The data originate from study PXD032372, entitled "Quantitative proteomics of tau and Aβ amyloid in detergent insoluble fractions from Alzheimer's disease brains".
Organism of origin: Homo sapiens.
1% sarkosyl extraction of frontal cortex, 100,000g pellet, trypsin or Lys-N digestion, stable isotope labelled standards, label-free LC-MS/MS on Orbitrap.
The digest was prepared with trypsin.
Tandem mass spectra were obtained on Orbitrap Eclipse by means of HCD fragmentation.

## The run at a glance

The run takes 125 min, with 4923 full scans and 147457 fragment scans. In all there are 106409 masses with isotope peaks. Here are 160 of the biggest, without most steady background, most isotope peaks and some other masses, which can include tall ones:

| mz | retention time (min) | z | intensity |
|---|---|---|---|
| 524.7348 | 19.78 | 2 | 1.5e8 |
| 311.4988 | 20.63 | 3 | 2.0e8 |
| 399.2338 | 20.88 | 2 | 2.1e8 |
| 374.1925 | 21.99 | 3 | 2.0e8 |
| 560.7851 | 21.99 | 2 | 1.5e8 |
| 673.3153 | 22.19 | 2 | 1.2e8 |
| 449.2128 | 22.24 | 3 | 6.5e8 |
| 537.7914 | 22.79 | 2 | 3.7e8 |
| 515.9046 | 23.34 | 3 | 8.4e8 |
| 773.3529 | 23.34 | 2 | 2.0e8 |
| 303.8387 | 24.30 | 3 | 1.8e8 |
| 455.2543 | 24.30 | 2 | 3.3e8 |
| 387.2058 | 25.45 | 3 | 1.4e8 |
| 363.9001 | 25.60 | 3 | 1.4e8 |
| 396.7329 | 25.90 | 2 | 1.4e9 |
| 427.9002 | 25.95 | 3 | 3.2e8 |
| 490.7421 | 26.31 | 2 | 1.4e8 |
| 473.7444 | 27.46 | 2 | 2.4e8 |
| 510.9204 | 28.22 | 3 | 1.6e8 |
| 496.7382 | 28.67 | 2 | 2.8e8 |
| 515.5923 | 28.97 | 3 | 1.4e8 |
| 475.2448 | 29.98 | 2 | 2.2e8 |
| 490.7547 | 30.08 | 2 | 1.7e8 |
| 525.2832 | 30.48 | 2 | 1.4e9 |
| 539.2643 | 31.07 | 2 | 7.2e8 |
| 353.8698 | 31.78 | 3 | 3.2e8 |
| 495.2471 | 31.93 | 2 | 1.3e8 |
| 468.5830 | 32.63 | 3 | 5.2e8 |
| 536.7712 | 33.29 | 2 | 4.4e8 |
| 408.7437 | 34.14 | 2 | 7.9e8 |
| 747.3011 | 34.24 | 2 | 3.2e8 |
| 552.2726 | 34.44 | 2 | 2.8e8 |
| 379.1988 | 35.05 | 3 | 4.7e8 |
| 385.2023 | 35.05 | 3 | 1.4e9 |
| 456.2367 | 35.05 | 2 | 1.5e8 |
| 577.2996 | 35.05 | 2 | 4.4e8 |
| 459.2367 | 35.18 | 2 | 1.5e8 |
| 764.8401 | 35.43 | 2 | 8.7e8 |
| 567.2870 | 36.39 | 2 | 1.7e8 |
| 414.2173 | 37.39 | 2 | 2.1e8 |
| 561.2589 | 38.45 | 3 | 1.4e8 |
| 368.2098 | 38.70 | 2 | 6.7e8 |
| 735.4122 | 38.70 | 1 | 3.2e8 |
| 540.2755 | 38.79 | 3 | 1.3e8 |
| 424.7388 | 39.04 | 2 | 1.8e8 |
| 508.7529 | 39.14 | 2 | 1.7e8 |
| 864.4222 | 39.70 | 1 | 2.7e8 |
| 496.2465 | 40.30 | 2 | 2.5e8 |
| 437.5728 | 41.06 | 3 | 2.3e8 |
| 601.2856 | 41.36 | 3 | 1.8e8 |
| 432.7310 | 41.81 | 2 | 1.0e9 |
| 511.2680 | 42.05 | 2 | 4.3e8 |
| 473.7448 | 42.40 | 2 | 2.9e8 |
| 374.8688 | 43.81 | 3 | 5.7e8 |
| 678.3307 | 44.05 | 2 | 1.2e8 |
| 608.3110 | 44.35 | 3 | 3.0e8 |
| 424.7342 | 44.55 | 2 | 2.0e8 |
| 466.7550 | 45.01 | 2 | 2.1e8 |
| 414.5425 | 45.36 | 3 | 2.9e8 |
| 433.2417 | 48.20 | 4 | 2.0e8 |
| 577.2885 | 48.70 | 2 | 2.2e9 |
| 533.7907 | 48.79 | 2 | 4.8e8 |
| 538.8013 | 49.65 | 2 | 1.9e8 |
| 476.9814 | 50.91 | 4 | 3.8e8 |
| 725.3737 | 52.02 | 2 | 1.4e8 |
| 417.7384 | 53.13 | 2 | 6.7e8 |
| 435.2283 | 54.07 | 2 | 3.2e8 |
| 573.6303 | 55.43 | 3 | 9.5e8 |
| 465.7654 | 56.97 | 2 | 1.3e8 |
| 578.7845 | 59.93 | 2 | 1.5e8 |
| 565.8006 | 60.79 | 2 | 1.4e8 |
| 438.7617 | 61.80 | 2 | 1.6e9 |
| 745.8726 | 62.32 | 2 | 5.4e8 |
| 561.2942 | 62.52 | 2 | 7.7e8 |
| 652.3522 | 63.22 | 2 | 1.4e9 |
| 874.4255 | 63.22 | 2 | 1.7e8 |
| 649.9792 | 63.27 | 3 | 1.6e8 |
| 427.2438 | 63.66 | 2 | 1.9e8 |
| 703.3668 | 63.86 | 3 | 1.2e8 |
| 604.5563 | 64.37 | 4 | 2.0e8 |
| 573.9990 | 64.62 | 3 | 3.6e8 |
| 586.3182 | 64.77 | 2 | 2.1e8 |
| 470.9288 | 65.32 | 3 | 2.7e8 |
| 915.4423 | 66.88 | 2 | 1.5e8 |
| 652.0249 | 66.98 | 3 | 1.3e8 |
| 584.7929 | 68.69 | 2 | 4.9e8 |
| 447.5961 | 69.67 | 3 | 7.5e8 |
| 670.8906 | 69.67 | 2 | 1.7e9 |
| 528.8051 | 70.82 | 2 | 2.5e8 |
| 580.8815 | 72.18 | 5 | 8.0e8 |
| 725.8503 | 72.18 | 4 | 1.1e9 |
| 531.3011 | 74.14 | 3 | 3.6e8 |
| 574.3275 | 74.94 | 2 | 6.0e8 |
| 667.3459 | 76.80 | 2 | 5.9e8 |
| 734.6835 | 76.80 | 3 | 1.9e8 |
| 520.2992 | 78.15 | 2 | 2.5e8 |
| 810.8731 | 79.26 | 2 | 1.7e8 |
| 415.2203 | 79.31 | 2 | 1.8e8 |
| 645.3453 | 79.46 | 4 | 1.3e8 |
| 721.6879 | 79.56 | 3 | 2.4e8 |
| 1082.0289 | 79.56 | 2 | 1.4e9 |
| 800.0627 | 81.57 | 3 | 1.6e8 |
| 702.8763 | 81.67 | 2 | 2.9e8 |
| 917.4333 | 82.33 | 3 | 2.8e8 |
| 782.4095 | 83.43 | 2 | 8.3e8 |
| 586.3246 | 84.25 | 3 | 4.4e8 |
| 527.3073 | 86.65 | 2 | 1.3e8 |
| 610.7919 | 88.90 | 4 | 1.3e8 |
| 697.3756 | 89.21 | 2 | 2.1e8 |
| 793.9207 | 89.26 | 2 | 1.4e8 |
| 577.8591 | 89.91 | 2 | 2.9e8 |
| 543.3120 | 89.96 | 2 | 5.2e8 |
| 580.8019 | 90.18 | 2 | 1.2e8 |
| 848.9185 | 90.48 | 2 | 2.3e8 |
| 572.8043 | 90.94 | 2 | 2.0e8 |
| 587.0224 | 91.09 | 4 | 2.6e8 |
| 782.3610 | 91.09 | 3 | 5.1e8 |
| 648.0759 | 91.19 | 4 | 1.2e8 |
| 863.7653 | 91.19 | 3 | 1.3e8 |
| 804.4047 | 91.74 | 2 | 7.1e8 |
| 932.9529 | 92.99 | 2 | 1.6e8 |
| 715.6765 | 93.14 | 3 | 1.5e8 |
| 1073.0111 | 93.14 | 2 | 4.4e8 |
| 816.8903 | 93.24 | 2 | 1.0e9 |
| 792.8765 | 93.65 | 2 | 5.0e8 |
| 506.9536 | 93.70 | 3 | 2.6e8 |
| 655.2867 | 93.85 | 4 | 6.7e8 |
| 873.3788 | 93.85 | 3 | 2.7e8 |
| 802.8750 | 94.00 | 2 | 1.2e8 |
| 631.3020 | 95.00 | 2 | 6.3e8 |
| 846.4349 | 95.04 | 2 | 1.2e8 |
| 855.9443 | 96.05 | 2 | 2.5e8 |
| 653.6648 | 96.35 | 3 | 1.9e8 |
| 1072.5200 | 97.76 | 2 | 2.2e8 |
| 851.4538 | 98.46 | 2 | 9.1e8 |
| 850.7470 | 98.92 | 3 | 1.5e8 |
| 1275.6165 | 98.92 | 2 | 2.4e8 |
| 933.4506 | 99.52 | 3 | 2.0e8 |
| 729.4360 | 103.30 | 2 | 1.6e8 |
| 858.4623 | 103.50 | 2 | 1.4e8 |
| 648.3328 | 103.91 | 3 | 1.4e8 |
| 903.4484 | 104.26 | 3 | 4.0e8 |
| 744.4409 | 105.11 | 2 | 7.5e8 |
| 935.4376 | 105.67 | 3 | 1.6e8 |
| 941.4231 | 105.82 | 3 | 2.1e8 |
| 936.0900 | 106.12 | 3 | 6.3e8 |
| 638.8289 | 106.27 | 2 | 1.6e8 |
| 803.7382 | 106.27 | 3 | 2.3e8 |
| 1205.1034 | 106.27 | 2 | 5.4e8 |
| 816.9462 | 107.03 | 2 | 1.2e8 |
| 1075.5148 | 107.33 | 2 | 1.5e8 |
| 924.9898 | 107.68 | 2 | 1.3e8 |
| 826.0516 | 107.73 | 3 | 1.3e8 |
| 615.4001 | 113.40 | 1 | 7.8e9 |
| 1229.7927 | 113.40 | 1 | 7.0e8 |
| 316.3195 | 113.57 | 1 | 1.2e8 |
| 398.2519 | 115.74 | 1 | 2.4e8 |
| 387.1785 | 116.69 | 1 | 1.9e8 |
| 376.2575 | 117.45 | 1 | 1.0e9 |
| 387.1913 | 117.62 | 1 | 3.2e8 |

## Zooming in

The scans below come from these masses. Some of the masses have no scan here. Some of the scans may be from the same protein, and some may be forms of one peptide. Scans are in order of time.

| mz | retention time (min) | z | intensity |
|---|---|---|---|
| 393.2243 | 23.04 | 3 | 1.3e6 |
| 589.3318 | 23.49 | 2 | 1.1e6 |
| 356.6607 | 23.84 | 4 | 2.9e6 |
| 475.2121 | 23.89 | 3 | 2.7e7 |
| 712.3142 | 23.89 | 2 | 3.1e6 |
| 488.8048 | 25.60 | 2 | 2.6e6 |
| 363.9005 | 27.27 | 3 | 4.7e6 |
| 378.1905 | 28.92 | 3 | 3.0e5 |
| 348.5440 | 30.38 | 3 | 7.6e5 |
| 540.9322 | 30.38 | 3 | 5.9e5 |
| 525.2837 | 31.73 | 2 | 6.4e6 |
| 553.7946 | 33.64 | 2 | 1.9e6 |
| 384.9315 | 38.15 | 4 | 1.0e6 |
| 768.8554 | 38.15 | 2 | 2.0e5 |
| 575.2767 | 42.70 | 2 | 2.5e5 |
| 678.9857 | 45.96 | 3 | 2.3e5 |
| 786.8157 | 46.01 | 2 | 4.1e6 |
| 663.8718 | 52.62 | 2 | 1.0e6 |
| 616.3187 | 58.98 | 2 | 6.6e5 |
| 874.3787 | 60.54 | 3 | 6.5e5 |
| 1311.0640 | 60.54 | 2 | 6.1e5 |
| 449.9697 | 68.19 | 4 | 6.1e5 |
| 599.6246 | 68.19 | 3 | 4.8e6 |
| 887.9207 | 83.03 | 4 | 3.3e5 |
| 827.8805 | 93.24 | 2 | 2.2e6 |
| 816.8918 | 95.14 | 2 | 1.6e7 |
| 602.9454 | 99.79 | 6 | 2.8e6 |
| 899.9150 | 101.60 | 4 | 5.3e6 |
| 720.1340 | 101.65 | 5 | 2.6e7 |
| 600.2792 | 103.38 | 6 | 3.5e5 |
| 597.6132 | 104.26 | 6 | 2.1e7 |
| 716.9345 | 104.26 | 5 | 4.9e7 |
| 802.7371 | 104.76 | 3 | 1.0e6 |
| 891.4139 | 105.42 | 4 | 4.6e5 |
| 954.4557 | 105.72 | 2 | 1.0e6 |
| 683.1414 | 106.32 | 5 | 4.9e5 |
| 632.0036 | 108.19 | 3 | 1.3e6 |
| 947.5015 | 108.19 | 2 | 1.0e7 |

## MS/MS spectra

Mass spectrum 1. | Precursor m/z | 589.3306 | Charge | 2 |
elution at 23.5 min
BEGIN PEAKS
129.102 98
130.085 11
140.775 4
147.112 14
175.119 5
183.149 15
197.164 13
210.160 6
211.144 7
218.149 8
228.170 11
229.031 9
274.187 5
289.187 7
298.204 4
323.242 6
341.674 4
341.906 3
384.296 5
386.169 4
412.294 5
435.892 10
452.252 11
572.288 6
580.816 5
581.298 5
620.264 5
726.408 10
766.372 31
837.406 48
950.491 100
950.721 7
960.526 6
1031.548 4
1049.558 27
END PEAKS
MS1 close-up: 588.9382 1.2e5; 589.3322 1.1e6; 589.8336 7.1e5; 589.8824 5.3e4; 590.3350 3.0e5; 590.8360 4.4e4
Rank 1: KVLAGQEYAAK (99%)
Protein: Calcium/calmodulin-dependent protein kinase type II subunit alpha (CAMK2A, Q9UQM7)
Labelled peaks: y1 at 147.112, y2 at 218.149, y3 at 289.187, y4 at 452.252, y5 at 581.298, y7 at 766.372, y8 at 837.406, y9 at 950.491, y10 at 1049.558, b2 at 228.170, b4 at 412.294, b7 at 726.408, b9 at 960.526, b10 at 1031.548, y1-H2O at 129.102, y1-NH3 at 130.085, b2-H2O at 210.160, b2-NH3 at 211.144, b3-H2O at 323.242, a4 at 384.296, precursor-NH3++ at 580.816, int. AGQE at 386.169

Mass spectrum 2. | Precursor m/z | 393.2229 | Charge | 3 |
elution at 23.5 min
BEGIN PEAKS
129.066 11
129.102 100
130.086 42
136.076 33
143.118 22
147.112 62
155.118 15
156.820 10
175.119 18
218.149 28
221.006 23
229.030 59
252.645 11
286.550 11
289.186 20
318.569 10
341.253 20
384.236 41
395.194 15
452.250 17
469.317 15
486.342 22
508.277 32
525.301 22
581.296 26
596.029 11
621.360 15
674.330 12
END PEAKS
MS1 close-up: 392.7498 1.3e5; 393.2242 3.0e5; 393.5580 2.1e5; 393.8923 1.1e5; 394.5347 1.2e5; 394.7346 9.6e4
Same neutral mass as scan 1, in a different charge state and at about the same time. Shared peaks include scan 1's y1, y2, y3, y4 and y5.
Rank 1: KVLAGQEYAAK (99%)
Protein: Calcium/calmodulin-dependent protein kinase type II subunit alpha (CAMK2A, Q9UQM7)
Labelled peaks: y1 at 147.112, y2 at 218.149, y3 at 289.186, y4 at 452.250, y5 at 581.296, b3 at 341.253, b5 at 469.317, y1-H2O at 129.102, y1-NH3 at 130.086, Y immonium at 136.076

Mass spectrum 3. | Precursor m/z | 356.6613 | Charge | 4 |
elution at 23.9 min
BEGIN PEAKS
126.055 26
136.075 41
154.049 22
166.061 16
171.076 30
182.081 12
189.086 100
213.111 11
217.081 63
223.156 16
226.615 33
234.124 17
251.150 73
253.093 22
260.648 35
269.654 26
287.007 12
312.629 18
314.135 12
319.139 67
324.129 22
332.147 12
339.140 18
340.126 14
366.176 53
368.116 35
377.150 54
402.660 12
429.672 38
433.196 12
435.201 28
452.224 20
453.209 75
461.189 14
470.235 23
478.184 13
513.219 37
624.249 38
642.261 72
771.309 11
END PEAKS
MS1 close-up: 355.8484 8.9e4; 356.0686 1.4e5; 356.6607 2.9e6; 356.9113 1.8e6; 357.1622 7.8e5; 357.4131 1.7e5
Rank 1: LHDSISEEGHHY (99%)
Protein: Calcium/calmodulin-dependent protein kinase type II subunit alpha (CAMK2A, Q9UQM7)
Labelled peaks: y1 at 182.081, y2 at 319.139, y4 at 513.219, y5 at 642.261, y6 at 771.309, y7++ at 429.672, b2 at 251.150, b3 at 366.176, b4 at 453.209, y5-H2O at 624.249, y5-H2O++ at 312.629, y6-H2O++ at 377.150, b4-H2O at 435.201, a2 at 223.156, int. SE-CO at 189.086, int. SE at 217.081, int. HD at 253.093, int. EGH at 324.129, int. GHH at 332.147, int. HDS at 340.126, int. EGHH at 461.189, Y immonium at 136.075

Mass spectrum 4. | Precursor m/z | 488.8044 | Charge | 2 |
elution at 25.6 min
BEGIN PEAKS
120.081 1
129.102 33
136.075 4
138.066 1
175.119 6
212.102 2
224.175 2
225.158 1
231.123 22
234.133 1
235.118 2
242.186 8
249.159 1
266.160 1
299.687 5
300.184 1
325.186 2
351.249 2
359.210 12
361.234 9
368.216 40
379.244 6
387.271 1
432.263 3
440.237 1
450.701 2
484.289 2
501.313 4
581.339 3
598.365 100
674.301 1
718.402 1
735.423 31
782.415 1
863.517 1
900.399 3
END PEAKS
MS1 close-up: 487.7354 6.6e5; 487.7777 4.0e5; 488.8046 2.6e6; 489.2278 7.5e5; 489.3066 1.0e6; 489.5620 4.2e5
Rank 1: LKHPNIVR (99%)
Protein: Calcium/calmodulin-dependent protein kinase type II subunit alpha (CAMK2A, Q9UQM7) (or a close relative)
Labelled peaks: y1 at 175.119, y3 at 387.271, y4 at 501.313, y5 at 598.365, y5++ at 299.687, y6 at 735.423, y6++ at 368.216, y7 at 863.517, y7++ at 432.263, b2 at 242.186, b3 at 379.244, y4-NH3 at 484.289, y5-NH3 at 581.339, y6-NH3 at 718.402, b2-H2O at 224.175, b2-NH3 at 225.158, b3-H2O at 361.234, a3 at 351.249, int. PN at 212.102, int. HP at 235.118, int. KH at 266.160, int. PNI at 325.186

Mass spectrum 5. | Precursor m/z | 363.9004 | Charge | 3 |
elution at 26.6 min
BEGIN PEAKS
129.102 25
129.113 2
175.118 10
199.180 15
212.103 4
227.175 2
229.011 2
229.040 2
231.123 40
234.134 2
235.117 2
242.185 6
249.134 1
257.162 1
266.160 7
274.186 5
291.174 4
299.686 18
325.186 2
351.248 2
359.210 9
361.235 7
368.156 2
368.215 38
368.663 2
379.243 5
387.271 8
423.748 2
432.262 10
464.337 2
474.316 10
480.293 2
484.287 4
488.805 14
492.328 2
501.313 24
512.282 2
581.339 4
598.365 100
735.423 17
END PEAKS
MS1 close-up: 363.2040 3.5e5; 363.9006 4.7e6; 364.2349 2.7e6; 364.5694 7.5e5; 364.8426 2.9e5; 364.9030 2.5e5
Compared with scan 4, this peptide measures about 113.09 Da heavier. The peaks in common include that scan's y1, y3, y4, y5, y5++, y6, y6++ and y7++. Moved by the same mass: that scan's b3 to 492.328 (b4 here).
Rank 1: LLKHPNIVR (99%)
Protein: Calcium/calmodulin-dependent protein kinase type II subunit alpha (CAMK2A, Q9UQM7) (or a close relative)
Labelled peaks: y1 at 175.118, y2 at 274.186, y3 at 387.271, y4 at 501.313, y5 at 598.365, y5++ at 299.686, y6 at 735.423, y6++ at 368.215, y7++ at 432.262, y8++ at 488.805, b2 at 227.175, b4 at 492.328, y2-NH3 at 257.162, y4-NH3 at 484.287, y5-NH3 at 581.339, y5-NH3++ at 291.174, y7-NH3++ at 423.748, y8-NH3++ at 480.293, b4-H2O at 474.316, a2 at 199.180, a4 at 464.337, int. PN at 212.103, int. HP at 235.117, int. LK at 242.185, int. KH at 266.160, int. PNI at 325.186, int. LKH at 379.243, R immonium at 129.113

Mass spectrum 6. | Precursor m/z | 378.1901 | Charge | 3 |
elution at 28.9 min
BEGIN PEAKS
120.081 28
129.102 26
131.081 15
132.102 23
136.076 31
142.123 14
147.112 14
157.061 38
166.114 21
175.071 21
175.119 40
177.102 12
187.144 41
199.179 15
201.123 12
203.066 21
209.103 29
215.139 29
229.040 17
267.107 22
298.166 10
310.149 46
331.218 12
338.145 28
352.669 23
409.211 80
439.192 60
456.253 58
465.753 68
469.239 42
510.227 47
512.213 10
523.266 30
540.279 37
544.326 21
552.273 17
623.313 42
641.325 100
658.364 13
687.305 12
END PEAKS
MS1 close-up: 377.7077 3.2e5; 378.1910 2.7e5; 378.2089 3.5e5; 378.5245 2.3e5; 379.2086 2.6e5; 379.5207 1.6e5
Rank 1: SDLLEEDRR (99%)
Protein: Ras-related protein Rab-24 (RAB24, Q969Q5)
Labelled peaks: y1 at 175.119, y2 at 331.218, y2++ at 166.114, y5++ at 352.669, y6++ at 409.211, y7++ at 465.753, y8++ at 523.266, b2 at 203.066, y5-NH3 at 687.305, a2 at 175.071

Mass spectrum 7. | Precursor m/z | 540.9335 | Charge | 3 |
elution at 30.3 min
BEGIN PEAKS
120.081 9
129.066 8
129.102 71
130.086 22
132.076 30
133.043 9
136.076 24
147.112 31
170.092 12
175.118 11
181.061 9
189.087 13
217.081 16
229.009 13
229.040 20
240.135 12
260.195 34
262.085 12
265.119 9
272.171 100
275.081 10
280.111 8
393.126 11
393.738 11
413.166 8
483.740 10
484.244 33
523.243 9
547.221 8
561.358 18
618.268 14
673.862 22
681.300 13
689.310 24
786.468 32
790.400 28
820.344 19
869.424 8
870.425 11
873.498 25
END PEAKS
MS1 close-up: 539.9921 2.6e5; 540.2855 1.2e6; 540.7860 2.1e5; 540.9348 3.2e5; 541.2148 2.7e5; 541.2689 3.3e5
Rank 1: NC[+57.0215]SEEKSPQTSILK (90%)
Protein: RING finger protein 214 (RNF214, Q8ND24)
Labelled peaks: y1 at 147.112, y2 at 260.195, y5 at 561.358, y7 at 786.468, y7++ at 393.738, y8 at 873.498, y12++ at 673.862, b2 at 275.081, b12++ at 681.300, y1-H2O at 129.102, y1-NH3 at 130.086, C(cam) immonium at 133.043

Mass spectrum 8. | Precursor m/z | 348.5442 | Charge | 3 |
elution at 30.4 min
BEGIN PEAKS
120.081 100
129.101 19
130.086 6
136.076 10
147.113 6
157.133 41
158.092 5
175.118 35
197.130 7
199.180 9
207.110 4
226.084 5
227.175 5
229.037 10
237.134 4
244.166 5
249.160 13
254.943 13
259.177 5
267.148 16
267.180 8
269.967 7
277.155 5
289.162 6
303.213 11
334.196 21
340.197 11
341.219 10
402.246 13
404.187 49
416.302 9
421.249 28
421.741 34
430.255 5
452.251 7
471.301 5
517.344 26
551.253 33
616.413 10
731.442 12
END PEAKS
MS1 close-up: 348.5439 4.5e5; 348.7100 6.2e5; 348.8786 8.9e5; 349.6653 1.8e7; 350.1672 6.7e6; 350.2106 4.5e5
Rank 1: AIQDVTIKR (99%)
Protein: RING finger protein 214 (RNF214, Q8ND24)
Labelled peaks: y1 at 175.118, y2 at 303.213, y3 at 416.302, y4 at 517.344, y4++ at 259.177, y5 at 616.413, y6 at 731.442, y7++ at 430.255, y1-NH3 at 158.092, y7-H2O++ at 421.249, y7-NH3++ at 421.741, a2 at 157.133

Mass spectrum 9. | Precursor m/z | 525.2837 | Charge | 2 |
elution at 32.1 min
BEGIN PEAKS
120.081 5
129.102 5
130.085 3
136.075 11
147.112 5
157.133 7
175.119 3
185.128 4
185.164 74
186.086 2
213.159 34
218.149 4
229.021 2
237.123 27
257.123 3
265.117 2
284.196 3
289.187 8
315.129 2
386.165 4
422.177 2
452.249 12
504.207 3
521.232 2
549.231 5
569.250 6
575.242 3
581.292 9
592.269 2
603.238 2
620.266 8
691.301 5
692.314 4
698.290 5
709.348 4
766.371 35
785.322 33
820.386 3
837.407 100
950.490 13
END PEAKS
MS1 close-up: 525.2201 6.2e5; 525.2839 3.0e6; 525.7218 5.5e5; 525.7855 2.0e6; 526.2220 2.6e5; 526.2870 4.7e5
Against scan 1, this peptide measures about 128.09 Da lighter. Recurring here: that scan's y1, y2, y3, y4, y5, y7, y8 and y9. Moved by the same mass: that scan's b4 to 284.196 (b3 here).
Rank 1: VLAGQEYAAK (99%)
Protein: Calcium/calmodulin-dependent protein kinase type II subunit alpha (CAMK2A, Q9UQM7)
Labelled peaks: y1 at 147.112, y2 at 218.149, y3 at 289.187, y4 at 452.249, y5 at 581.292, y6 at 709.348, y7 at 766.371, y8 at 837.407, y9 at 950.490, b2 at 213.159, b3 at 284.196, y1-H2O at 129.102, y1-NH3 at 130.085, y8-NH3 at 820.386, a2 at 185.164, int. LA-CO at 157.133, int. LA at 185.128, int. GQ at 186.086, int. AGQ at 257.123, int. GQE at 315.129, int. AGQE at 386.165, Y immonium at 136.075
Looks chimeric with: TYSEFC[+57.0215]SR, 2+, precursor 525.22. Ions: y1 at 175.119, b2 at 265.117, y3 at 422.177, y4 at 569.250, y5 at 698.290, y6 at 785.322

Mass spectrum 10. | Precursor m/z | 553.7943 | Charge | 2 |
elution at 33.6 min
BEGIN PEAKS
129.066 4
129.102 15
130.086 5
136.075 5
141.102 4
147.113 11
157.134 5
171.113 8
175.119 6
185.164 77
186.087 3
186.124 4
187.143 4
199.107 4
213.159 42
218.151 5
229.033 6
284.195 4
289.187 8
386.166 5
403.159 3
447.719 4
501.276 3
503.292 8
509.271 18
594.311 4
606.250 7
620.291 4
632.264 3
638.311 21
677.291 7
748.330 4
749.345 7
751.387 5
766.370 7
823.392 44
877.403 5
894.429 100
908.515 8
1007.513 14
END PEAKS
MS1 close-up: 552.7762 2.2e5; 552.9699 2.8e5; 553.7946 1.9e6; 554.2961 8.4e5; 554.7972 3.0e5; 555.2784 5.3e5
Rank 1: not identified

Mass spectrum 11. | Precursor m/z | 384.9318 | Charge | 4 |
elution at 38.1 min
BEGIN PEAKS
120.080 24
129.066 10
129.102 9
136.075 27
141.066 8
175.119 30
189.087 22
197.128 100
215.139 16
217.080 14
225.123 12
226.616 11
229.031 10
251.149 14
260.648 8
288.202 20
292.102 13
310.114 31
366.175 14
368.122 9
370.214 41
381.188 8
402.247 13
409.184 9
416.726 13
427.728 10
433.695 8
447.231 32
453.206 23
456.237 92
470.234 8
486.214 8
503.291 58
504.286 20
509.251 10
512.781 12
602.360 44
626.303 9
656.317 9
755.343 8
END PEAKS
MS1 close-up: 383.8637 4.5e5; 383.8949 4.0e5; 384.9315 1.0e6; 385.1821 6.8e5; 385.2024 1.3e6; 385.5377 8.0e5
Relative to scan 3, this peptide measures about 113.08 Da heavier. Shared peaks include scan 3's b2, b3 and b4. Shifted by that mass, divided by the ion's charge: that scan's y4 to 626.303 (y5 here), y5 to 755.343 (y6 here), y7++ to 486.214 (y8++ here).
Rank 1: LHDSISEEGHHYL (90%)
Protein: Calcium/calmodulin-dependent protein kinase type II subunit alpha (CAMK2A, Q9UQM7)
Labelled peaks: y5 at 626.303, y6 at 755.343, y8++ at 486.214, b2 at 251.149, b3 at 366.175, b4 at 453.206, y7-H2O++ at 433.695, Y immonium at 136.075

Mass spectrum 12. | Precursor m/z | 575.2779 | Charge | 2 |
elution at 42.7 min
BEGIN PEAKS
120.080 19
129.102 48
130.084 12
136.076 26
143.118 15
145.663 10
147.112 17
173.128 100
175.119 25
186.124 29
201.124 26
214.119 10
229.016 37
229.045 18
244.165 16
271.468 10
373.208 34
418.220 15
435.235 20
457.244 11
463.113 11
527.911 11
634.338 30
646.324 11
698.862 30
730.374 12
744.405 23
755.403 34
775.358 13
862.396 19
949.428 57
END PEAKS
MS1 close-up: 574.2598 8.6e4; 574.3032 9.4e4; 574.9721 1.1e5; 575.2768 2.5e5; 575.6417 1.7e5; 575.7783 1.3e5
Rank 1: SLSSELC[+57.0215]PEK (99%)
Protein: Prickle-like protein 1 (PRICKLE1, Q96MT3)
Labelled peaks: y1 at 147.112, y3 at 373.208, y5 at 646.324, y6 at 775.358, y7 at 862.396, y8 at 949.428, b2 at 201.124, y1-H2O at 129.102, y1-NH3 at 130.084, a2 at 173.128

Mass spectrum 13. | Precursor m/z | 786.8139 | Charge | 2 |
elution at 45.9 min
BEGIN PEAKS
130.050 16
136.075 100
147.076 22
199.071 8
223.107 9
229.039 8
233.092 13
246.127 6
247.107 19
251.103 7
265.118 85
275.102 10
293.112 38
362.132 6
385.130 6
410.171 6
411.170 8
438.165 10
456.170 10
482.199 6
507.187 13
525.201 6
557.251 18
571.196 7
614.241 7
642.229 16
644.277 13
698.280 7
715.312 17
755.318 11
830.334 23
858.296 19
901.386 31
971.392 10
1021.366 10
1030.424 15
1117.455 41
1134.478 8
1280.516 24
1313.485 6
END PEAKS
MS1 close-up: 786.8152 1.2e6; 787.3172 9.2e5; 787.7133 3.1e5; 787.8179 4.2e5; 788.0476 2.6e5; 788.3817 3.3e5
Rank 1: EYYSEADASHC[+57.0215]IQ (99%)
Protein: Calcium/calmodulin-dependent protein kinase type II subunit alpha (CAMK2A, Q9UQM7) (or a close relative)
Labelled peaks: y1 at 147.076, y4 at 557.251, y5 at 644.277, y6 at 715.312, y7 at 830.334, y8 at 901.386, y9 at 1030.424, y10 at 1117.455, y11 at 1280.516, b2 at 293.112, b3 at 456.170, b11 at 1313.485, y1-NH3 at 130.050, y6-NH3 at 698.280, b2-H2O at 275.102, b3-H2O at 438.165, b4-H2O at 525.201, a2 at 265.118, int. YS-CO at 223.107, int. YS-H2O at 233.092, int. YS at 251.103, int. SHC[+57.0215] at 385.130, Y immonium at 136.075

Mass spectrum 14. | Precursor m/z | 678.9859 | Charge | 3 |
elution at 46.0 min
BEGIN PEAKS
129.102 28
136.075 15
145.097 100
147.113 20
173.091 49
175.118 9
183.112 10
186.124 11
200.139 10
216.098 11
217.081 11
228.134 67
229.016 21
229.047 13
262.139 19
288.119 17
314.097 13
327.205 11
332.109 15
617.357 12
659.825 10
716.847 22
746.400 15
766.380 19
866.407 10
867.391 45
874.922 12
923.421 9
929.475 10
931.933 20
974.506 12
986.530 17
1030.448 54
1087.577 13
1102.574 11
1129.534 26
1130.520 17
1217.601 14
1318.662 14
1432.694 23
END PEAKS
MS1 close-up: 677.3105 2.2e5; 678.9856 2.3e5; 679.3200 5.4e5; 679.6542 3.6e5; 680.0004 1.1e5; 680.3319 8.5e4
Rank 1: TADSEVNTDQDIEKNLDK (99%)
Protein: RING finger protein 214 (RNF214, Q8ND24)
Labelled peaks: y1 at 147.113, y2 at 262.139, y5 at 617.357, y6 at 746.400, y8 at 974.506, y9 at 1102.574, y10 at 1217.601, y11 at 1318.662, y11++ at 659.825, y12 at 1432.694, y12++ at 716.847, y13++ at 766.380, y16++ at 931.933, b2 at 173.091, b3 at 288.119, y1-H2O at 129.102, y16-NH3++ at 923.421, a2 at 145.097, int. NL-CO at 200.139, int. NT at 216.098, int. SE at 217.081, int. NL at 228.134, int. DSE-H2O at 314.097, int. DSE at 332.109

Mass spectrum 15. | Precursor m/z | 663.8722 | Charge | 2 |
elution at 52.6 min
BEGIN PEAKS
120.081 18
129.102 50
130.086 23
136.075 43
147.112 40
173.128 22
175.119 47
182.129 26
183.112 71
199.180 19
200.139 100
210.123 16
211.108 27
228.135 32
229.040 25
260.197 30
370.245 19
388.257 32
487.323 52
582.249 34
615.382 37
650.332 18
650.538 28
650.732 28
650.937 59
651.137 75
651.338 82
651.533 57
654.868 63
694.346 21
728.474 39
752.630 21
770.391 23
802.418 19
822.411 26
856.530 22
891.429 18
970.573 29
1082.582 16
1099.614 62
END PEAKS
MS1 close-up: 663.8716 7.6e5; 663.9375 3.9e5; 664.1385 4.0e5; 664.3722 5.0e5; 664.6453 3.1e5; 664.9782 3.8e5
Rank 1: QVENQLQVQLK (99%)
Protein: RING finger protein 214 (RNF214, Q8ND24)
Labelled peaks: y1 at 147.112, y2 at 260.197, y3 at 388.257, y4 at 487.323, y5 at 615.382, y6 at 728.474, y7 at 856.530, y8 at 970.573, y9 at 1099.614, b2 at 228.135, y1-H2O at 129.102, y1-NH3 at 130.086, y3-H2O at 370.245, y9-NH3 at 1082.582, b2-H2O at 210.123, b2-NH3 at 211.108, b5-NH3 at 582.249, b6-H2O at 694.346, b7-H2O at 822.411, a2 at 200.139, precursor-H2O++ at 654.868

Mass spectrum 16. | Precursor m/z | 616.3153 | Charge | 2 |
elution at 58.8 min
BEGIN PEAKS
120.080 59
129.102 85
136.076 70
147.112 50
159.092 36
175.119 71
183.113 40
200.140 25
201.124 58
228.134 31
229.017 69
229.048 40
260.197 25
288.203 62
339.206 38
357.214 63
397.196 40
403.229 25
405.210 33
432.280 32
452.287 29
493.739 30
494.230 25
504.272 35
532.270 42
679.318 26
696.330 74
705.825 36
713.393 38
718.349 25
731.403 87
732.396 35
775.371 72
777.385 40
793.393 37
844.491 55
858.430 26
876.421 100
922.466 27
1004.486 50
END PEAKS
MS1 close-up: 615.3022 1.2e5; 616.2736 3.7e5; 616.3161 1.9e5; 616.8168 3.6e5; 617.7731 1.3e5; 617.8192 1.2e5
Rank 1: SDNALNLVTER (99%)
Protein: Prickle-like protein 1 (PRICKLE1, Q96MT3)
Labelled peaks: y1 at 175.119, y3 at 405.210, y4 at 504.272, y6 at 731.403, y7 at 844.491, y6-H2O at 713.393
Looks chimeric with: EVQTGWEDLR, 2+, precursor 616.80. Ions: y2 at 288.203, y3 at 403.229, y4 at 532.270, y5 at 718.349, y6 at 775.371, y7 at 876.421

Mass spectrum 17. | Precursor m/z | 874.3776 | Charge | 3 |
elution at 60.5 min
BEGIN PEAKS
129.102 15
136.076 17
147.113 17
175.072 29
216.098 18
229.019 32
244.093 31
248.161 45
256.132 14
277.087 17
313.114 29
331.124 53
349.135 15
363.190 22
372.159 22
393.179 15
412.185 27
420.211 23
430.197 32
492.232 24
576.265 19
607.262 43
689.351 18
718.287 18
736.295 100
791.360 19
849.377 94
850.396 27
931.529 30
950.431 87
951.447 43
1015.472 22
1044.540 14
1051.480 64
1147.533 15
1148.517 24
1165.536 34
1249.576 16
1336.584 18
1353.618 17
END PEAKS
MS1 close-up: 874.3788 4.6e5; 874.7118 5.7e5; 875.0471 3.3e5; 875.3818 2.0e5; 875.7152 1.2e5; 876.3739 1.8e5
Rank 1: SSSSVQLM[+15.9949]ESSESTNTTIEDEDTK (99%)
Protein: a variant or close relative of Calcium/calmodulin-dependent protein kinase type II subunit alpha (CAMK2A, Q9UQM7)
Labelled peaks: y1 at 147.113, y2 at 248.161, y3 at 363.190, y4 at 492.232, y5 at 607.262, y6 at 736.295, y7 at 849.377, y8 at 950.431, y9 at 1051.480, y10 at 1165.536, y12 at 1353.618, b2 at 175.072, b4 at 349.135, b6 at 576.265, b7 at 689.351, y1-H2O at 129.102, y6-H2O at 718.287, y10-H2O at 1147.533, y10-NH3 at 1148.517, y12-NH3 at 1336.584, b3-H2O at 244.093, b4-H2O at 331.124, b5-H2O at 430.197, int. TN at 216.098, int. M[+15.9949]E at 277.087

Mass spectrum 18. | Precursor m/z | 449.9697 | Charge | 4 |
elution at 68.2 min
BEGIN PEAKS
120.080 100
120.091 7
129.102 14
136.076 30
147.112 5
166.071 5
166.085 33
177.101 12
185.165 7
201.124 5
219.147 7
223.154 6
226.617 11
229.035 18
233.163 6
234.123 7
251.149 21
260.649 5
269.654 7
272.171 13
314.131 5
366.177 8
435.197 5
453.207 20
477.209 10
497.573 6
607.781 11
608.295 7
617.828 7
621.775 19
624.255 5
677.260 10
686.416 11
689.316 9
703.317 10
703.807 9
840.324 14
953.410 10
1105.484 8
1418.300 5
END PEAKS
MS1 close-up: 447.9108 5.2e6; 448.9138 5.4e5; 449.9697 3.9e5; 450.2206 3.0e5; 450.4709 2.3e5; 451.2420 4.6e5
Against scan 11, the neutral mass is about 260.15 Da heavier. Recurring here: that scan's b2, b3 and b4.
Rank 1: LHDSISEEGHHYLIF (99%)
Protein: Calcium/calmodulin-dependent protein kinase type II subunit alpha (CAMK2A, Q9UQM7)
Labelled peaks: y1 at 166.085, b2 at 251.149, b3 at 366.177, b4 at 453.207, b10 at 1105.484, b11++ at 621.775, b4-H2O at 435.197, a2 at 223.154, int. SI at 201.124, F immonium at 120.080, Y immonium at 136.076

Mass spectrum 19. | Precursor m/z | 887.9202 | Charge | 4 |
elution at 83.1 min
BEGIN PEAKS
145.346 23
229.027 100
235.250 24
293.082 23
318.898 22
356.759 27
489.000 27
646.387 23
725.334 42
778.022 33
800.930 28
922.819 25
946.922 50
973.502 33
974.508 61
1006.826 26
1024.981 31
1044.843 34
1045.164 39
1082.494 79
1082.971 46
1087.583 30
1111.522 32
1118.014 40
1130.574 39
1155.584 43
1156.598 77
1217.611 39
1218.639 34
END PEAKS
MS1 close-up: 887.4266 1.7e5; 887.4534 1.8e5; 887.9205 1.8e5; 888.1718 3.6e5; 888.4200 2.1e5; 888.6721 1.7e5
Rank 1: DTSLDFRPVVSPAN[+0.9840]GVEGVRVDQDDDQDSSSLK (85%)
Protein: RING finger protein 214 (RNF214, Q8ND24)
Labelled peaks: y17++ at 946.922, y19++ at 1024.981, y20++ at 1082.494, y21++ at 1118.014, y22+++ at 778.022, y29+++ at 1044.843, y31+++ at 1111.522, b10 at 1130.574, b11 at 1217.611, b22++ at 1156.598

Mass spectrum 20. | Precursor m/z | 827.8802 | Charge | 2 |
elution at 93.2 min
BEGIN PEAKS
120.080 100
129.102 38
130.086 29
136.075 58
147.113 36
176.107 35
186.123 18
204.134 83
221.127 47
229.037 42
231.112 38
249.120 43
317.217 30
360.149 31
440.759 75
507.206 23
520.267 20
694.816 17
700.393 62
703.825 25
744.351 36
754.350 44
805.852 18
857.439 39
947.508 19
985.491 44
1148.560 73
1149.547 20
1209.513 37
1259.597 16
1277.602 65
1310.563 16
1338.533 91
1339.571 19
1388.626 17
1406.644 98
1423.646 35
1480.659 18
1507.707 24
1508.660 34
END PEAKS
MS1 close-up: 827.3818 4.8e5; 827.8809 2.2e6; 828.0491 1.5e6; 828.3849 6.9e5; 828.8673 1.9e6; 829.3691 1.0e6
Rank 1: FTEEYQLFEELGK, carrying a sodium ion in place of a proton (+21.982 Da) at an undetermined site (90%)
Protein: Calcium/calmodulin-dependent protein kinase type II subunit alpha (CAMK2A, Q9UQM7)
Labelled peaks: y1 at 147.113, y2 at 204.134, y3 at 317.217, y6 at 744.351, y7 at 857.439, y8 at 985.491, y9 at 1148.560, y10 at 1277.602, y11 at 1406.644, y11++ at 703.825, y12 at 1507.707, y12++ at 754.350, b2 at 249.120, b4 at 507.206, b9 at 1209.513, b10 at 1338.533, b12 at 1508.660, y1-H2O at 129.102, y1-NH3 at 130.086, y2-H2O at 186.123, y10-H2O at 1259.597, y11-H2O at 1388.626, y11-H2O++ at 694.816, b2-H2O at 231.112, a2 at 221.127, a12 at 1480.659, F immonium at 120.080, Y immonium at 136.075

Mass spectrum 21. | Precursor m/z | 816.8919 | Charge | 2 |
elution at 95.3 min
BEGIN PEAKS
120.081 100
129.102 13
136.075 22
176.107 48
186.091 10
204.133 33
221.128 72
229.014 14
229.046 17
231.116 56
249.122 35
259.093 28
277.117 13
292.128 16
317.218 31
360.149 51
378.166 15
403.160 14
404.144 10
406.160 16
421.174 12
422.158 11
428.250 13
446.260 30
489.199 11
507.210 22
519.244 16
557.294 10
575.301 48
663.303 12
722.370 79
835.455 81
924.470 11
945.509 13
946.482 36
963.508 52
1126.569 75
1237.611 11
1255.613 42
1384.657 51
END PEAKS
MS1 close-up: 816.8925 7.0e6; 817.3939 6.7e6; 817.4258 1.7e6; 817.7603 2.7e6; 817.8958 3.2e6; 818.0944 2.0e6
Against scan 20, the neutral mass is about 21.98 Da lighter. Shared peaks include scan 20's b2, b4, y2 and y3. Moved by the same mass: that scan's y6 to 722.370, y7 to 835.455, y8 to 963.508, y9 to 1126.569, y10 to 1255.613.
Rank 1: FTEEYQLFEELGK (99%)
Protein: Calcium/calmodulin-dependent protein kinase type II subunit alpha (CAMK2A, Q9UQM7)
Labelled peaks: y2 at 204.133, y3 at 317.218, y4 at 446.260, y5 at 575.301, y6 at 722.370, y7 at 835.455, y8 at 963.508, y9 at 1126.569, y10 at 1255.613, y11 at 1384.657, b2 at 249.122, b3 at 378.166, b4 at 507.210, y1-H2O at 129.102, y4-H2O at 428.250, y5-H2O at 557.294, y8-H2O at 945.509, y8-NH3 at 946.482, y10-H2O at 1237.611, b2-H2O at 231.116, b3-H2O at 360.149, b4-H2O at 489.199, a2 at 221.128, int. EE at 259.093, int. FE at 277.117, int. YQ at 292.128, int. EYQ-H2O at 403.160, int. FEE at 406.160, int. EYQ at 421.174, int. LFEE at 519.244, F immonium at 120.081, Y immonium at 136.075

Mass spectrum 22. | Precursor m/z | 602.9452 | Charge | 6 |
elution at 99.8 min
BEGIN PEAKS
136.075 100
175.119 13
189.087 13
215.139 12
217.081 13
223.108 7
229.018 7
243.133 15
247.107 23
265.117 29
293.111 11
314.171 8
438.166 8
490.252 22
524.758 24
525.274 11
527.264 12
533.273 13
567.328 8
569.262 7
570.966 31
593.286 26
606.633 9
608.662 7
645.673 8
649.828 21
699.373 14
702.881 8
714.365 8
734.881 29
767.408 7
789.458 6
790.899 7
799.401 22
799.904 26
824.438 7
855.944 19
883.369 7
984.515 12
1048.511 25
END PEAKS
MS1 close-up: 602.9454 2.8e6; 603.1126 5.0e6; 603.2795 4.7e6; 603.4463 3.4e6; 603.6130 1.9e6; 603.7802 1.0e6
Rank 1: EYYSEADASHC[+57.0215]IQQILEAVLH[+15.9949]C[+57.0215]HQM[+15.9949]GVVHR (10%) / EYYSEADASH[+15.9949]C[+57.0215]IQQILEAVLHC[+57.0215]HQM[+15.9949]GVVHR (10%) / EYYSEADASHC[+57.0215]IQQILEAVLHC[+57.0215]H[+15.9949]QM[+15.9949]GVVHR (10%)
Same sequence; the site is what is uncertain.
Protein: Calcium/calmodulin-dependent protein kinase type II subunit alpha (CAMK2A, Q9UQM7) (or a close relative), if the peptide is right
Labelled peaks, taking the likeliest candidate: y1 at 175.119, y5 at 567.328, y6 at 714.365, y8++ at 490.252, y15+++ at 606.633, y19+++ at 767.408, b2 at 293.111, b3-H2O at 438.166, a2 at 265.117, int. LEA at 314.171, Y immonium at 136.075

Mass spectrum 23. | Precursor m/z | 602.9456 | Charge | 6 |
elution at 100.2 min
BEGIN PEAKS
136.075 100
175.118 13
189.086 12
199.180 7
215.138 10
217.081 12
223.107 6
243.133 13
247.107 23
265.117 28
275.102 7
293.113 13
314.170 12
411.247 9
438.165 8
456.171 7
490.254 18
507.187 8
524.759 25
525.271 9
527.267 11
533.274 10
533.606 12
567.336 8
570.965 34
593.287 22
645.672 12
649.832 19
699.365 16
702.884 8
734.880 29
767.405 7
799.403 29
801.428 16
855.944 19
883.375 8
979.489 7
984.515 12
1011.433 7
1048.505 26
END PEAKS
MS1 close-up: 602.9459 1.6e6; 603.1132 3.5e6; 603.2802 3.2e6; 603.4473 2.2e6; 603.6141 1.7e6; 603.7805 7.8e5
Rank 1: EYYSEADASHC[+57.0215]IQQILEAVLH[+15.9949]C[+57.0215]HQM[+15.9949]GVVHR (15%) / EYYSEADASH[+15.9949]C[+57.0215]IQQILEAVLHC[+57.0215]HQM[+15.9949]GVVHR (15%)
Same sequence; the site is what is uncertain.
Protein: Calcium/calmodulin-dependent protein kinase type II subunit alpha (CAMK2A, Q9UQM7) (or a close relative), if the peptide is right
Labelled peaks, taking the likeliest candidate: y1 at 175.118, y3 at 411.247, y5 at 567.336, y8 at 979.489, y8++ at 490.254, y19+++ at 767.405, b2 at 293.113, b3 at 456.171, b2-H2O at 275.102, b3-H2O at 438.165, a2 at 265.117, int. LEA at 314.170, Y immonium at 136.075

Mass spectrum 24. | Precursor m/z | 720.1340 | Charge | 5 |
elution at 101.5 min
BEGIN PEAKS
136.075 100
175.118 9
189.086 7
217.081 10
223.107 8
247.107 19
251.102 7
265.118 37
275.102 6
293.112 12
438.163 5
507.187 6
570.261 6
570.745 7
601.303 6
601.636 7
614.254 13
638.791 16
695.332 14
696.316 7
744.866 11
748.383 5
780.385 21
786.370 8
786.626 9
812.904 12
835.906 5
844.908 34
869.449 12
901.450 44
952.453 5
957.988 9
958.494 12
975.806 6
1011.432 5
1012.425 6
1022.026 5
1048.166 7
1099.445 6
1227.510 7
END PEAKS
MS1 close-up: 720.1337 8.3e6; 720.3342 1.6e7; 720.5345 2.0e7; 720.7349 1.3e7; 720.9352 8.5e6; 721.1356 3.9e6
Rank 1: EYYSEADASHC[+57.0215]IQQILEAVLHC[+57.0215]HQM[+15.9949]GVVHR (90%)
Protein: Calcium/calmodulin-dependent protein kinase type II subunit alpha (CAMK2A, Q9UQM7) (or a close relative)
Labelled peaks: y1 at 175.118, y9++ at 570.261, y10++ at 638.791, y11++ at 695.332, y12++ at 744.866, y13++ at 780.385, y14++ at 844.908, y15++ at 901.450, y15+++ at 601.303, y16++ at 957.988, y17++ at 1022.026, y25+++ at 975.806, b2 at 293.112, y13-CH4SO++ at 748.383, y14-CH4SO++ at 812.904, y14-H2O++ at 835.906, y15-CH4SO++ at 869.449, b2-H2O at 275.102, b3-H2O at 438.163, a2 at 265.118, int. SE-CO at 189.086, int. SE at 217.081, int. YS-CO at 223.107, int. YS at 251.102, Y immonium at 136.075, y15+++ isotope at 601.636, y16++ isotope at 958.494

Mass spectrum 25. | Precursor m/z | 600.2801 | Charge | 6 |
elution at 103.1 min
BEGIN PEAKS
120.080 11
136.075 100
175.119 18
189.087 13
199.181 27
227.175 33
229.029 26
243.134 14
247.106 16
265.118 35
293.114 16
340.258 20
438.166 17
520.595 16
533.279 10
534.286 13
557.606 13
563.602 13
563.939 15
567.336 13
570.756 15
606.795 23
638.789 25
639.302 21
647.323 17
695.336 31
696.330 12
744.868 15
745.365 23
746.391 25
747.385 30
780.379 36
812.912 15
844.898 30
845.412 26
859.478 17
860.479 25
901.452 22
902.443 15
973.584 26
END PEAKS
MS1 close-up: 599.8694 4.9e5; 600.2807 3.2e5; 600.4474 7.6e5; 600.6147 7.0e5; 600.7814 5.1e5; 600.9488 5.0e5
Same neutral mass as scan 24, at another charge, but 2 min later. Shared peaks include that scan's b2, y1, y10++, y11++, y12++, y13++, y14++ and y15++.
Rank 1: EYYSEADASHC[+57.0215]IQQILEAVLHC[+57.0215]HQM[+15.9949]GVVHR (90%)
Protein: Calcium/calmodulin-dependent protein kinase type II subunit alpha (CAMK2A, Q9UQM7) (or a close relative)
Labelled peaks: y1 at 175.119, y5 at 567.336, y10++ at 638.789, y11++ at 695.336, y12++ at 744.868, y13++ at 780.379, y13+++ at 520.595, y14++ at 844.898, y14+++ at 563.602, y15++ at 901.452, b2 at 293.114, y10-CH4SO++ at 606.795, y14-CH4SO++ at 812.912, b3-H2O at 438.166, a2 at 265.118, int. LE at 243.134, Y immonium at 136.075, y14+++ isotope at 563.939, y12++ isotope at 745.365
Looks chimeric with: LLLLVNPFGGR, 2+, precursor 599.87. Ions: b2 at 227.175, b3 at 340.258, y5 at 533.279, y6 at 647.323, y7 at 746.391, y8 at 859.478

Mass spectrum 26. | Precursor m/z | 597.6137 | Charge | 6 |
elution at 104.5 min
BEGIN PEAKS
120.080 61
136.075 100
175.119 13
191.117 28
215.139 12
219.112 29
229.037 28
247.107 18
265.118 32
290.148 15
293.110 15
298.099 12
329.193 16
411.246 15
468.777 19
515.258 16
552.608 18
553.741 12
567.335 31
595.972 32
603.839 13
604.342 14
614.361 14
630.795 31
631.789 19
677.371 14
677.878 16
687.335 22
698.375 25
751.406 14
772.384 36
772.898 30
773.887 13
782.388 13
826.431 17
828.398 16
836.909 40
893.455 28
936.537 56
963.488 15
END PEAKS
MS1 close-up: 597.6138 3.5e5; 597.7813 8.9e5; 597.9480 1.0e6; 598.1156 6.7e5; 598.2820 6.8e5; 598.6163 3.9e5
Against scan 24, the neutral mass is about 16.00 Da lighter. Recurring here: that scan's b2 and y1. Moved by the same mass, divided by the ion's charge: scan 24's y10++ to 630.795, y11++ to 687.335, y13++ to 772.384, y14++ to 836.909, y15++ to 893.455.
Rank 1: EYYSEADASHC[+57.0215]IQQILEAVLHC[+57.0215]HQMGVVHR (90%)
Protein: Calcium/calmodulin-dependent protein kinase type II subunit alpha (CAMK2A, Q9UQM7) (or a close relative)
Labelled peaks: y1 at 175.119, y3 at 411.246, y5 at 567.335, y6 at 698.375, y7 at 826.431, y8 at 963.488, y10++ at 630.795, y11++ at 687.335, y13++ at 772.384, y13+++ at 515.258, y14++ at 836.909, y15++ at 893.455, y15+++ at 595.972, b2 at 293.110, y14-NH3++ at 828.398, a2 at 265.118, Y immonium at 136.075

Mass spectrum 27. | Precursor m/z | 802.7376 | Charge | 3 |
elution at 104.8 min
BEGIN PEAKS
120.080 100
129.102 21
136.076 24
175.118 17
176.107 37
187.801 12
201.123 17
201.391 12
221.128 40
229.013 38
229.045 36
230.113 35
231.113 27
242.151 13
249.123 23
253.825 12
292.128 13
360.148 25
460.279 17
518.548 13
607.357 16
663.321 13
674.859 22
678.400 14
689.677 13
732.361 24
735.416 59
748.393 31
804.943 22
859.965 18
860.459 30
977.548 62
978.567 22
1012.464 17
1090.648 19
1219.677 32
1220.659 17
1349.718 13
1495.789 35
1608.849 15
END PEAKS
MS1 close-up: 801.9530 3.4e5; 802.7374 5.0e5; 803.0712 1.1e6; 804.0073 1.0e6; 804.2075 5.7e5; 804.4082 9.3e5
Against scan 21, this peptide measures about 773.42 Da heavier. Recurring here: scan 21's b2. Moved by the same mass: that scan's y2 to 977.548 (y9 here), y3 to 1090.648 (y10 here), y4 to 1219.677 (y11 here), y6 to 1495.789 (y13 here), y7 to 1608.849 (y14 here).
Rank 1: FTEEYQLFEELGK[+57.0215]GAFSVVR (75%)
Protein: Calcium/calmodulin-dependent protein kinase type II subunit alpha (CAMK2A, Q9UQM7), if the peptide is right
Labelled peaks: y1 at 175.118, y4 at 460.279, y5 at 607.357, y6 at 678.400, y7 at 735.416, y9 at 977.548, y10 at 1090.648, y11 at 1219.677, y12++ at 674.859, y13 at 1495.789, y13++ at 748.393, y14 at 1608.849, y14++ at 804.943, b2 at 249.123, y15-H2O++ at 859.965, y15-NH3++ at 860.459, b2-H2O at 231.113, a2 at 221.128, int. QL at 242.151, int. YQ at 292.128, F immonium at 120.080, Y immonium at 136.076

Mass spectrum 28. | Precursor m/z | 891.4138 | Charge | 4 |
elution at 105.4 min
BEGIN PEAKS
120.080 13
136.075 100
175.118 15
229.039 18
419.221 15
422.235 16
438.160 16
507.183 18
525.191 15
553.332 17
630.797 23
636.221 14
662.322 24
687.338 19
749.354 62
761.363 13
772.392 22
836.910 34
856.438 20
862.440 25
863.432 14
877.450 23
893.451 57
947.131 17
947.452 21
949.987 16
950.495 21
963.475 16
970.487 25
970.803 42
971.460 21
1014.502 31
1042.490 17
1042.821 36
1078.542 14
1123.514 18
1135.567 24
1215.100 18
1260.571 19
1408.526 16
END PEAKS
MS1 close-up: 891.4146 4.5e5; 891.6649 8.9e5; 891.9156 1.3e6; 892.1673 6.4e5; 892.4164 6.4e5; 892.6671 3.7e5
Rank 1: EYYS[-18.0106]EADASHC[+57.0215]IQQILEAVLHC[+57.0215]HQMGVVHR (20%) / E[-18.0106]YYSEADASHC[+57.0215]IQQILEAVLHC[+57.0215]HQMGVVHR (10%)
Same sequence; the site is what is uncertain.
Protein: Calcium/calmodulin-dependent protein kinase type II subunit alpha (CAMK2A, Q9UQM7) (or a close relative), if the peptide is right
Labelled peaks, taking the likeliest candidate: y1 at 175.118, y9 at 1123.514, y10 at 1260.571, y10++ at 630.797, y11++ at 687.338, y13++ at 772.392, y14++ at 836.910, y15++ at 893.451, y16++ at 949.987, y25+++ at 970.487, b4 at 525.191, b12 at 1408.526, b3-H2O at 438.160, b4-H2O at 507.183, b5-H2O at 636.221, Y immonium at 136.075, y16++ isotope at 950.495

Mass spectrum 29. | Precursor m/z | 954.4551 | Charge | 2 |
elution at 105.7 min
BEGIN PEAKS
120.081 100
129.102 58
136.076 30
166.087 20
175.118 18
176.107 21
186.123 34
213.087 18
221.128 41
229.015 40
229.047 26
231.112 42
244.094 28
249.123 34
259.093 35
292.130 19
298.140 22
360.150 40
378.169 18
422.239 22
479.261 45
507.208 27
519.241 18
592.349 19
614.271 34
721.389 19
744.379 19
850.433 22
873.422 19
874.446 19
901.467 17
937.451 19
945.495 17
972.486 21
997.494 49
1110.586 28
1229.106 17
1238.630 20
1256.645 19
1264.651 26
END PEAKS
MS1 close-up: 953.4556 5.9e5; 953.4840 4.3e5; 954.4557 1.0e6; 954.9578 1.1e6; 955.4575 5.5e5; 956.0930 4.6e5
Compared with scan 21, this peptide measures about 275.13 Da heavier. Shared peaks include scan 21's b2, b3 and b4. Shifted by that mass: scan 21's y2 to 479.261 (y5 here), y3 to 592.349 (y6 here), y4 to 721.389 (y7 here), y5 to 850.433 (y8 here), y6 to 997.494 (y9 here).
Rank 1: FTEEYQLFEELGKGAF (99%)
Protein: Calcium/calmodulin-dependent protein kinase type II subunit alpha (CAMK2A, Q9UQM7)
Labelled peaks: y1 at 166.087, y4 at 422.239, y5 at 479.261, y6 at 592.349, y7 at 721.389, y8 at 850.433, y9 at 997.494, y10 at 1110.586, y11 at 1238.630, b2 at 249.123, b3 at 378.169, b4 at 507.208, b2-H2O at 231.112, b3-H2O at 360.150, a2 at 221.128, int. GK at 186.123, int. EE at 259.093, int. YQ at 292.130, F immonium at 120.081, Y immonium at 136.076

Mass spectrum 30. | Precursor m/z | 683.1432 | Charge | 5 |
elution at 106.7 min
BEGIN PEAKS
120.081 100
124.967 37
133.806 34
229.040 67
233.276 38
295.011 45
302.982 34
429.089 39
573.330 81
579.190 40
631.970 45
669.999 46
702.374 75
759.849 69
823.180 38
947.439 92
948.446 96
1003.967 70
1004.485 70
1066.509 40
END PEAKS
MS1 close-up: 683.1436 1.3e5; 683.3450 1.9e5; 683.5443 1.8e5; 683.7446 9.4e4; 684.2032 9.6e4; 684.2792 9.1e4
Rank 1: LHDSISEEGHHYLIFDLVTGGELFEDIVAR (60%)
Protein: Calcium/calmodulin-dependent protein kinase type II subunit alpha (CAMK2A, Q9UQM7), if the peptide is right
Labelled peaks: y5 at 573.330, y6 at 702.374, b13++ at 759.849, b16++ at 947.439, b16+++ at 631.970, b17++ at 1003.967, F immonium at 120.081

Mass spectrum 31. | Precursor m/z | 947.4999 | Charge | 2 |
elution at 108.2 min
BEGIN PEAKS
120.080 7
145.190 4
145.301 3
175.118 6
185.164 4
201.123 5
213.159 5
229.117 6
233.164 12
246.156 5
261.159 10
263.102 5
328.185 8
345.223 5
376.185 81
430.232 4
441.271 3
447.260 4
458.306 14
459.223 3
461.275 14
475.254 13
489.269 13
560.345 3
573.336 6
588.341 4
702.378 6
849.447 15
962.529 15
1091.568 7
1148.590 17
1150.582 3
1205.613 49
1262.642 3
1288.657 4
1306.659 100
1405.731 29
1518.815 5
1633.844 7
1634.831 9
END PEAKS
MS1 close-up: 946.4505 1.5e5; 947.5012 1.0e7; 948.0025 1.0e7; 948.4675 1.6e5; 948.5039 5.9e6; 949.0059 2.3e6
Rank 1: IFDLVTGGELFEDIVAR (99%)
Protein: Calcium/calmodulin-dependent protein kinase type II subunit alpha (CAMK2A, Q9UQM7)
Labelled peaks: y1 at 175.118, y2 at 246.156, y3 at 345.223, y4 at 458.306, y5 at 573.336, y6 at 702.378, y7 at 849.447, y8 at 962.529, y9 at 1091.568, y10 at 1148.590, y11 at 1205.613, y12 at 1306.659, y13 at 1405.731, y14 at 1518.815, y15 at 1633.844, b2 at 261.159, b3 at 376.185, b4 at 489.269, b5 at 588.341, y12-H2O at 1288.657, a2 at 233.164, a4 at 461.275, a5 at 560.345, int. LV-CO at 185.164, int. VT at 201.123, int. LV at 213.159, int. DL at 229.117, int. FD at 263.102, int. DLV at 328.185, int. FDLV at 475.254, F immonium at 120.080

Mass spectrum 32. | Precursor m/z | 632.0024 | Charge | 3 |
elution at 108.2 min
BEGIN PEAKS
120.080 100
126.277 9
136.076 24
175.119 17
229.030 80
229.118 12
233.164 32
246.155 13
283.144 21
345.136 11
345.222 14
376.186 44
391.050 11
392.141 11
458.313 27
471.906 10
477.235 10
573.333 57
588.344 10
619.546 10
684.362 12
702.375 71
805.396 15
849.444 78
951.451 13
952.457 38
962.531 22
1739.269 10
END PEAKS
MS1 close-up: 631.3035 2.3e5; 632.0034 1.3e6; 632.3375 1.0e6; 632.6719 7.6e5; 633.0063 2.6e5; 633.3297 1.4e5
Same neutral mass as scan 31, in a different charge state and at about the same time. The peaks in common include scan 31's y1, y2, y3, y4, y5, y6, y7 and y8.
Rank 1: IFDLVTGGELFEDIVAR (98%)
Protein: Calcium/calmodulin-dependent protein kinase type II subunit alpha (CAMK2A, Q9UQM7)
Labelled peaks: y1 at 175.119, y2 at 246.155, y3 at 345.222, y4 at 458.313, y5 at 573.333, y6 at 702.375, y7 at 849.444, y8 at 962.531, b3 at 376.186, b5 at 588.344, y6-H2O at 684.362, a2 at 233.164, int. DL at 229.118, int. FED at 392.141, F immonium at 120.080

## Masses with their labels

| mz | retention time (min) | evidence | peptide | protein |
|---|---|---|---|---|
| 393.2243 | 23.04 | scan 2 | KVLAGQEYAAK | CAMK2A |
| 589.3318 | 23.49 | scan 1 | KVLAGQEYAAK | CAMK2A |
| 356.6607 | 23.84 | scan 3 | LHDSISEEGHHY | CAMK2A |
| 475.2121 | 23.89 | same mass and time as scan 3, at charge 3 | LHDSISEEGHHY | CAMK2A |
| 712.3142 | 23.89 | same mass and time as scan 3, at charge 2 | LHDSISEEGHHY | CAMK2A |
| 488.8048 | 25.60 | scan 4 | LKHPNIVR | CAMK2A (or a close relative) |
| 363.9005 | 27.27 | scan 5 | LLKHPNIVR | CAMK2A (or a close relative) |
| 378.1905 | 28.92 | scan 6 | SDLLEEDRR | RAB24 |
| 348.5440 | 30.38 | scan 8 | AIQDVTIKR | RNF214 |
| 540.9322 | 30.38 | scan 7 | NC[+57.0215]SEEKSPQTSILK | RNF214 |
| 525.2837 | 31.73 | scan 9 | VLAGQEYAAK | CAMK2A |
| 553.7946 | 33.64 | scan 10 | not assigned | - |
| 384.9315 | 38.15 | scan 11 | LHDSISEEGHHYL | CAMK2A |
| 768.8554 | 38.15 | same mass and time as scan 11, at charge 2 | LHDSISEEGHHYL | CAMK2A |
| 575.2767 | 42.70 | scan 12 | SLSSELC[+57.0215]PEK | PRICKLE1 |
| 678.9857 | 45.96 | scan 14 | TADSEVNTDQDIEKNLDK | RNF214 |
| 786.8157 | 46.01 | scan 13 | EYYSEADASHC[+57.0215]IQ | CAMK2A (or a close relative) |
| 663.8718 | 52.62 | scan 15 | QVENQLQVQLK | RNF214 |
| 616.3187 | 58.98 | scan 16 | SDNALNLVTER | PRICKLE1 |
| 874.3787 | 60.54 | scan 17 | SSSSVQLM[+15.9949]ESSESTNTTIEDEDTK | a variant or close relative of CAMK2A |
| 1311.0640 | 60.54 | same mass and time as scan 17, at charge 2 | SSSSVQLM[+15.9949]ESSESTNTTIEDEDTK | a variant or close relative of CAMK2A |
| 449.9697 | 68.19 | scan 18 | LHDSISEEGHHYLIF | CAMK2A |
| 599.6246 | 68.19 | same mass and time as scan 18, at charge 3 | LHDSISEEGHHYLIF | CAMK2A |
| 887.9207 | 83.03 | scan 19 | DTSLDFRPVVSPAN[+0.9840]GVEGVRVDQDDDQDSSSLK | RNF214 |
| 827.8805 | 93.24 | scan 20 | FTEEYQLFEELGK, carrying a sodium ion in place of a proton (+21.982 Da) at an undetermined site | CAMK2A |
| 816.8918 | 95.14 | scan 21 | FTEEYQLFEELGK | CAMK2A |
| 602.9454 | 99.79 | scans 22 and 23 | EYYSEADASHC[+57.0215]IQQILEAVLH[+15.9949]C[+57.0215]HQM[+15.9949]GVVHR (only a guess) | CAMK2A (or a close relative), if the peptide is right |
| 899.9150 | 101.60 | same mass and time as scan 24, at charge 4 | EYYSEADASHC[+57.0215]IQQILEAVLHC[+57.0215]HQM[+15.9949]GVVHR | CAMK2A (or a close relative) |
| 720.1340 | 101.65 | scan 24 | EYYSEADASHC[+57.0215]IQQILEAVLHC[+57.0215]HQM[+15.9949]GVVHR | CAMK2A (or a close relative) |
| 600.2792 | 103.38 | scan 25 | EYYSEADASHC[+57.0215]IQQILEAVLHC[+57.0215]HQM[+15.9949]GVVHR | CAMK2A (or a close relative) |
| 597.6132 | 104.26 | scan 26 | EYYSEADASHC[+57.0215]IQQILEAVLHC[+57.0215]HQMGVVHR | CAMK2A (or a close relative) |
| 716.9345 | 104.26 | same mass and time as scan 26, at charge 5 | EYYSEADASHC[+57.0215]IQQILEAVLHC[+57.0215]HQMGVVHR | CAMK2A (or a close relative) |
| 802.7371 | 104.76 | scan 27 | FTEEYQLFEELGK[+57.0215]GAFSVVR (uncertain) | CAMK2A, if the peptide is right |
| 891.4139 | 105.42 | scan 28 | EYYS[-18.0106]EADASHC[+57.0215]IQQILEAVLHC[+57.0215]HQMGVVHR (only a guess) | CAMK2A (or a close relative), if the peptide is right |
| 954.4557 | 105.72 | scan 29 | FTEEYQLFEELGKGAF | CAMK2A |
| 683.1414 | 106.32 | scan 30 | LHDSISEEGHHYLIFDLVTGGELFEDIVAR (uncertain) | CAMK2A, if the peptide is right |
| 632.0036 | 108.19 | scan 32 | IFDLVTGGELFEDIVAR | CAMK2A |
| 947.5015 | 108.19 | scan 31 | IFDLVTGGELFEDIVAR | CAMK2A |

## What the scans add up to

- Scans 1, 2, 3, 4, 5, 9, 11, 13, 17, 18, 20, 21, 24, 25, 26, 29, 31 and 32: 13 peptides of Calcium/calmodulin-dependent protein kinase type II subunit alpha (CAMK2A, Q9UQM7) or of its close relatives. Scans 22, 23, 27, 28 and 30 may belong here too.
- Scans 7, 8, 14, 15 and 19: 5 peptides of RING finger protein 214 (RNF214, Q8ND24). These scans cover residues 148-161, 166-198, 211-228, 249-259 and 278-286 of its 703 residues.
- Scans 12 and 16: 2 peptides of Prickle-like protein 1 (PRICKLE1, Q96MT3). These scans cover residues 597-606 and 683-693 of its 831 residues.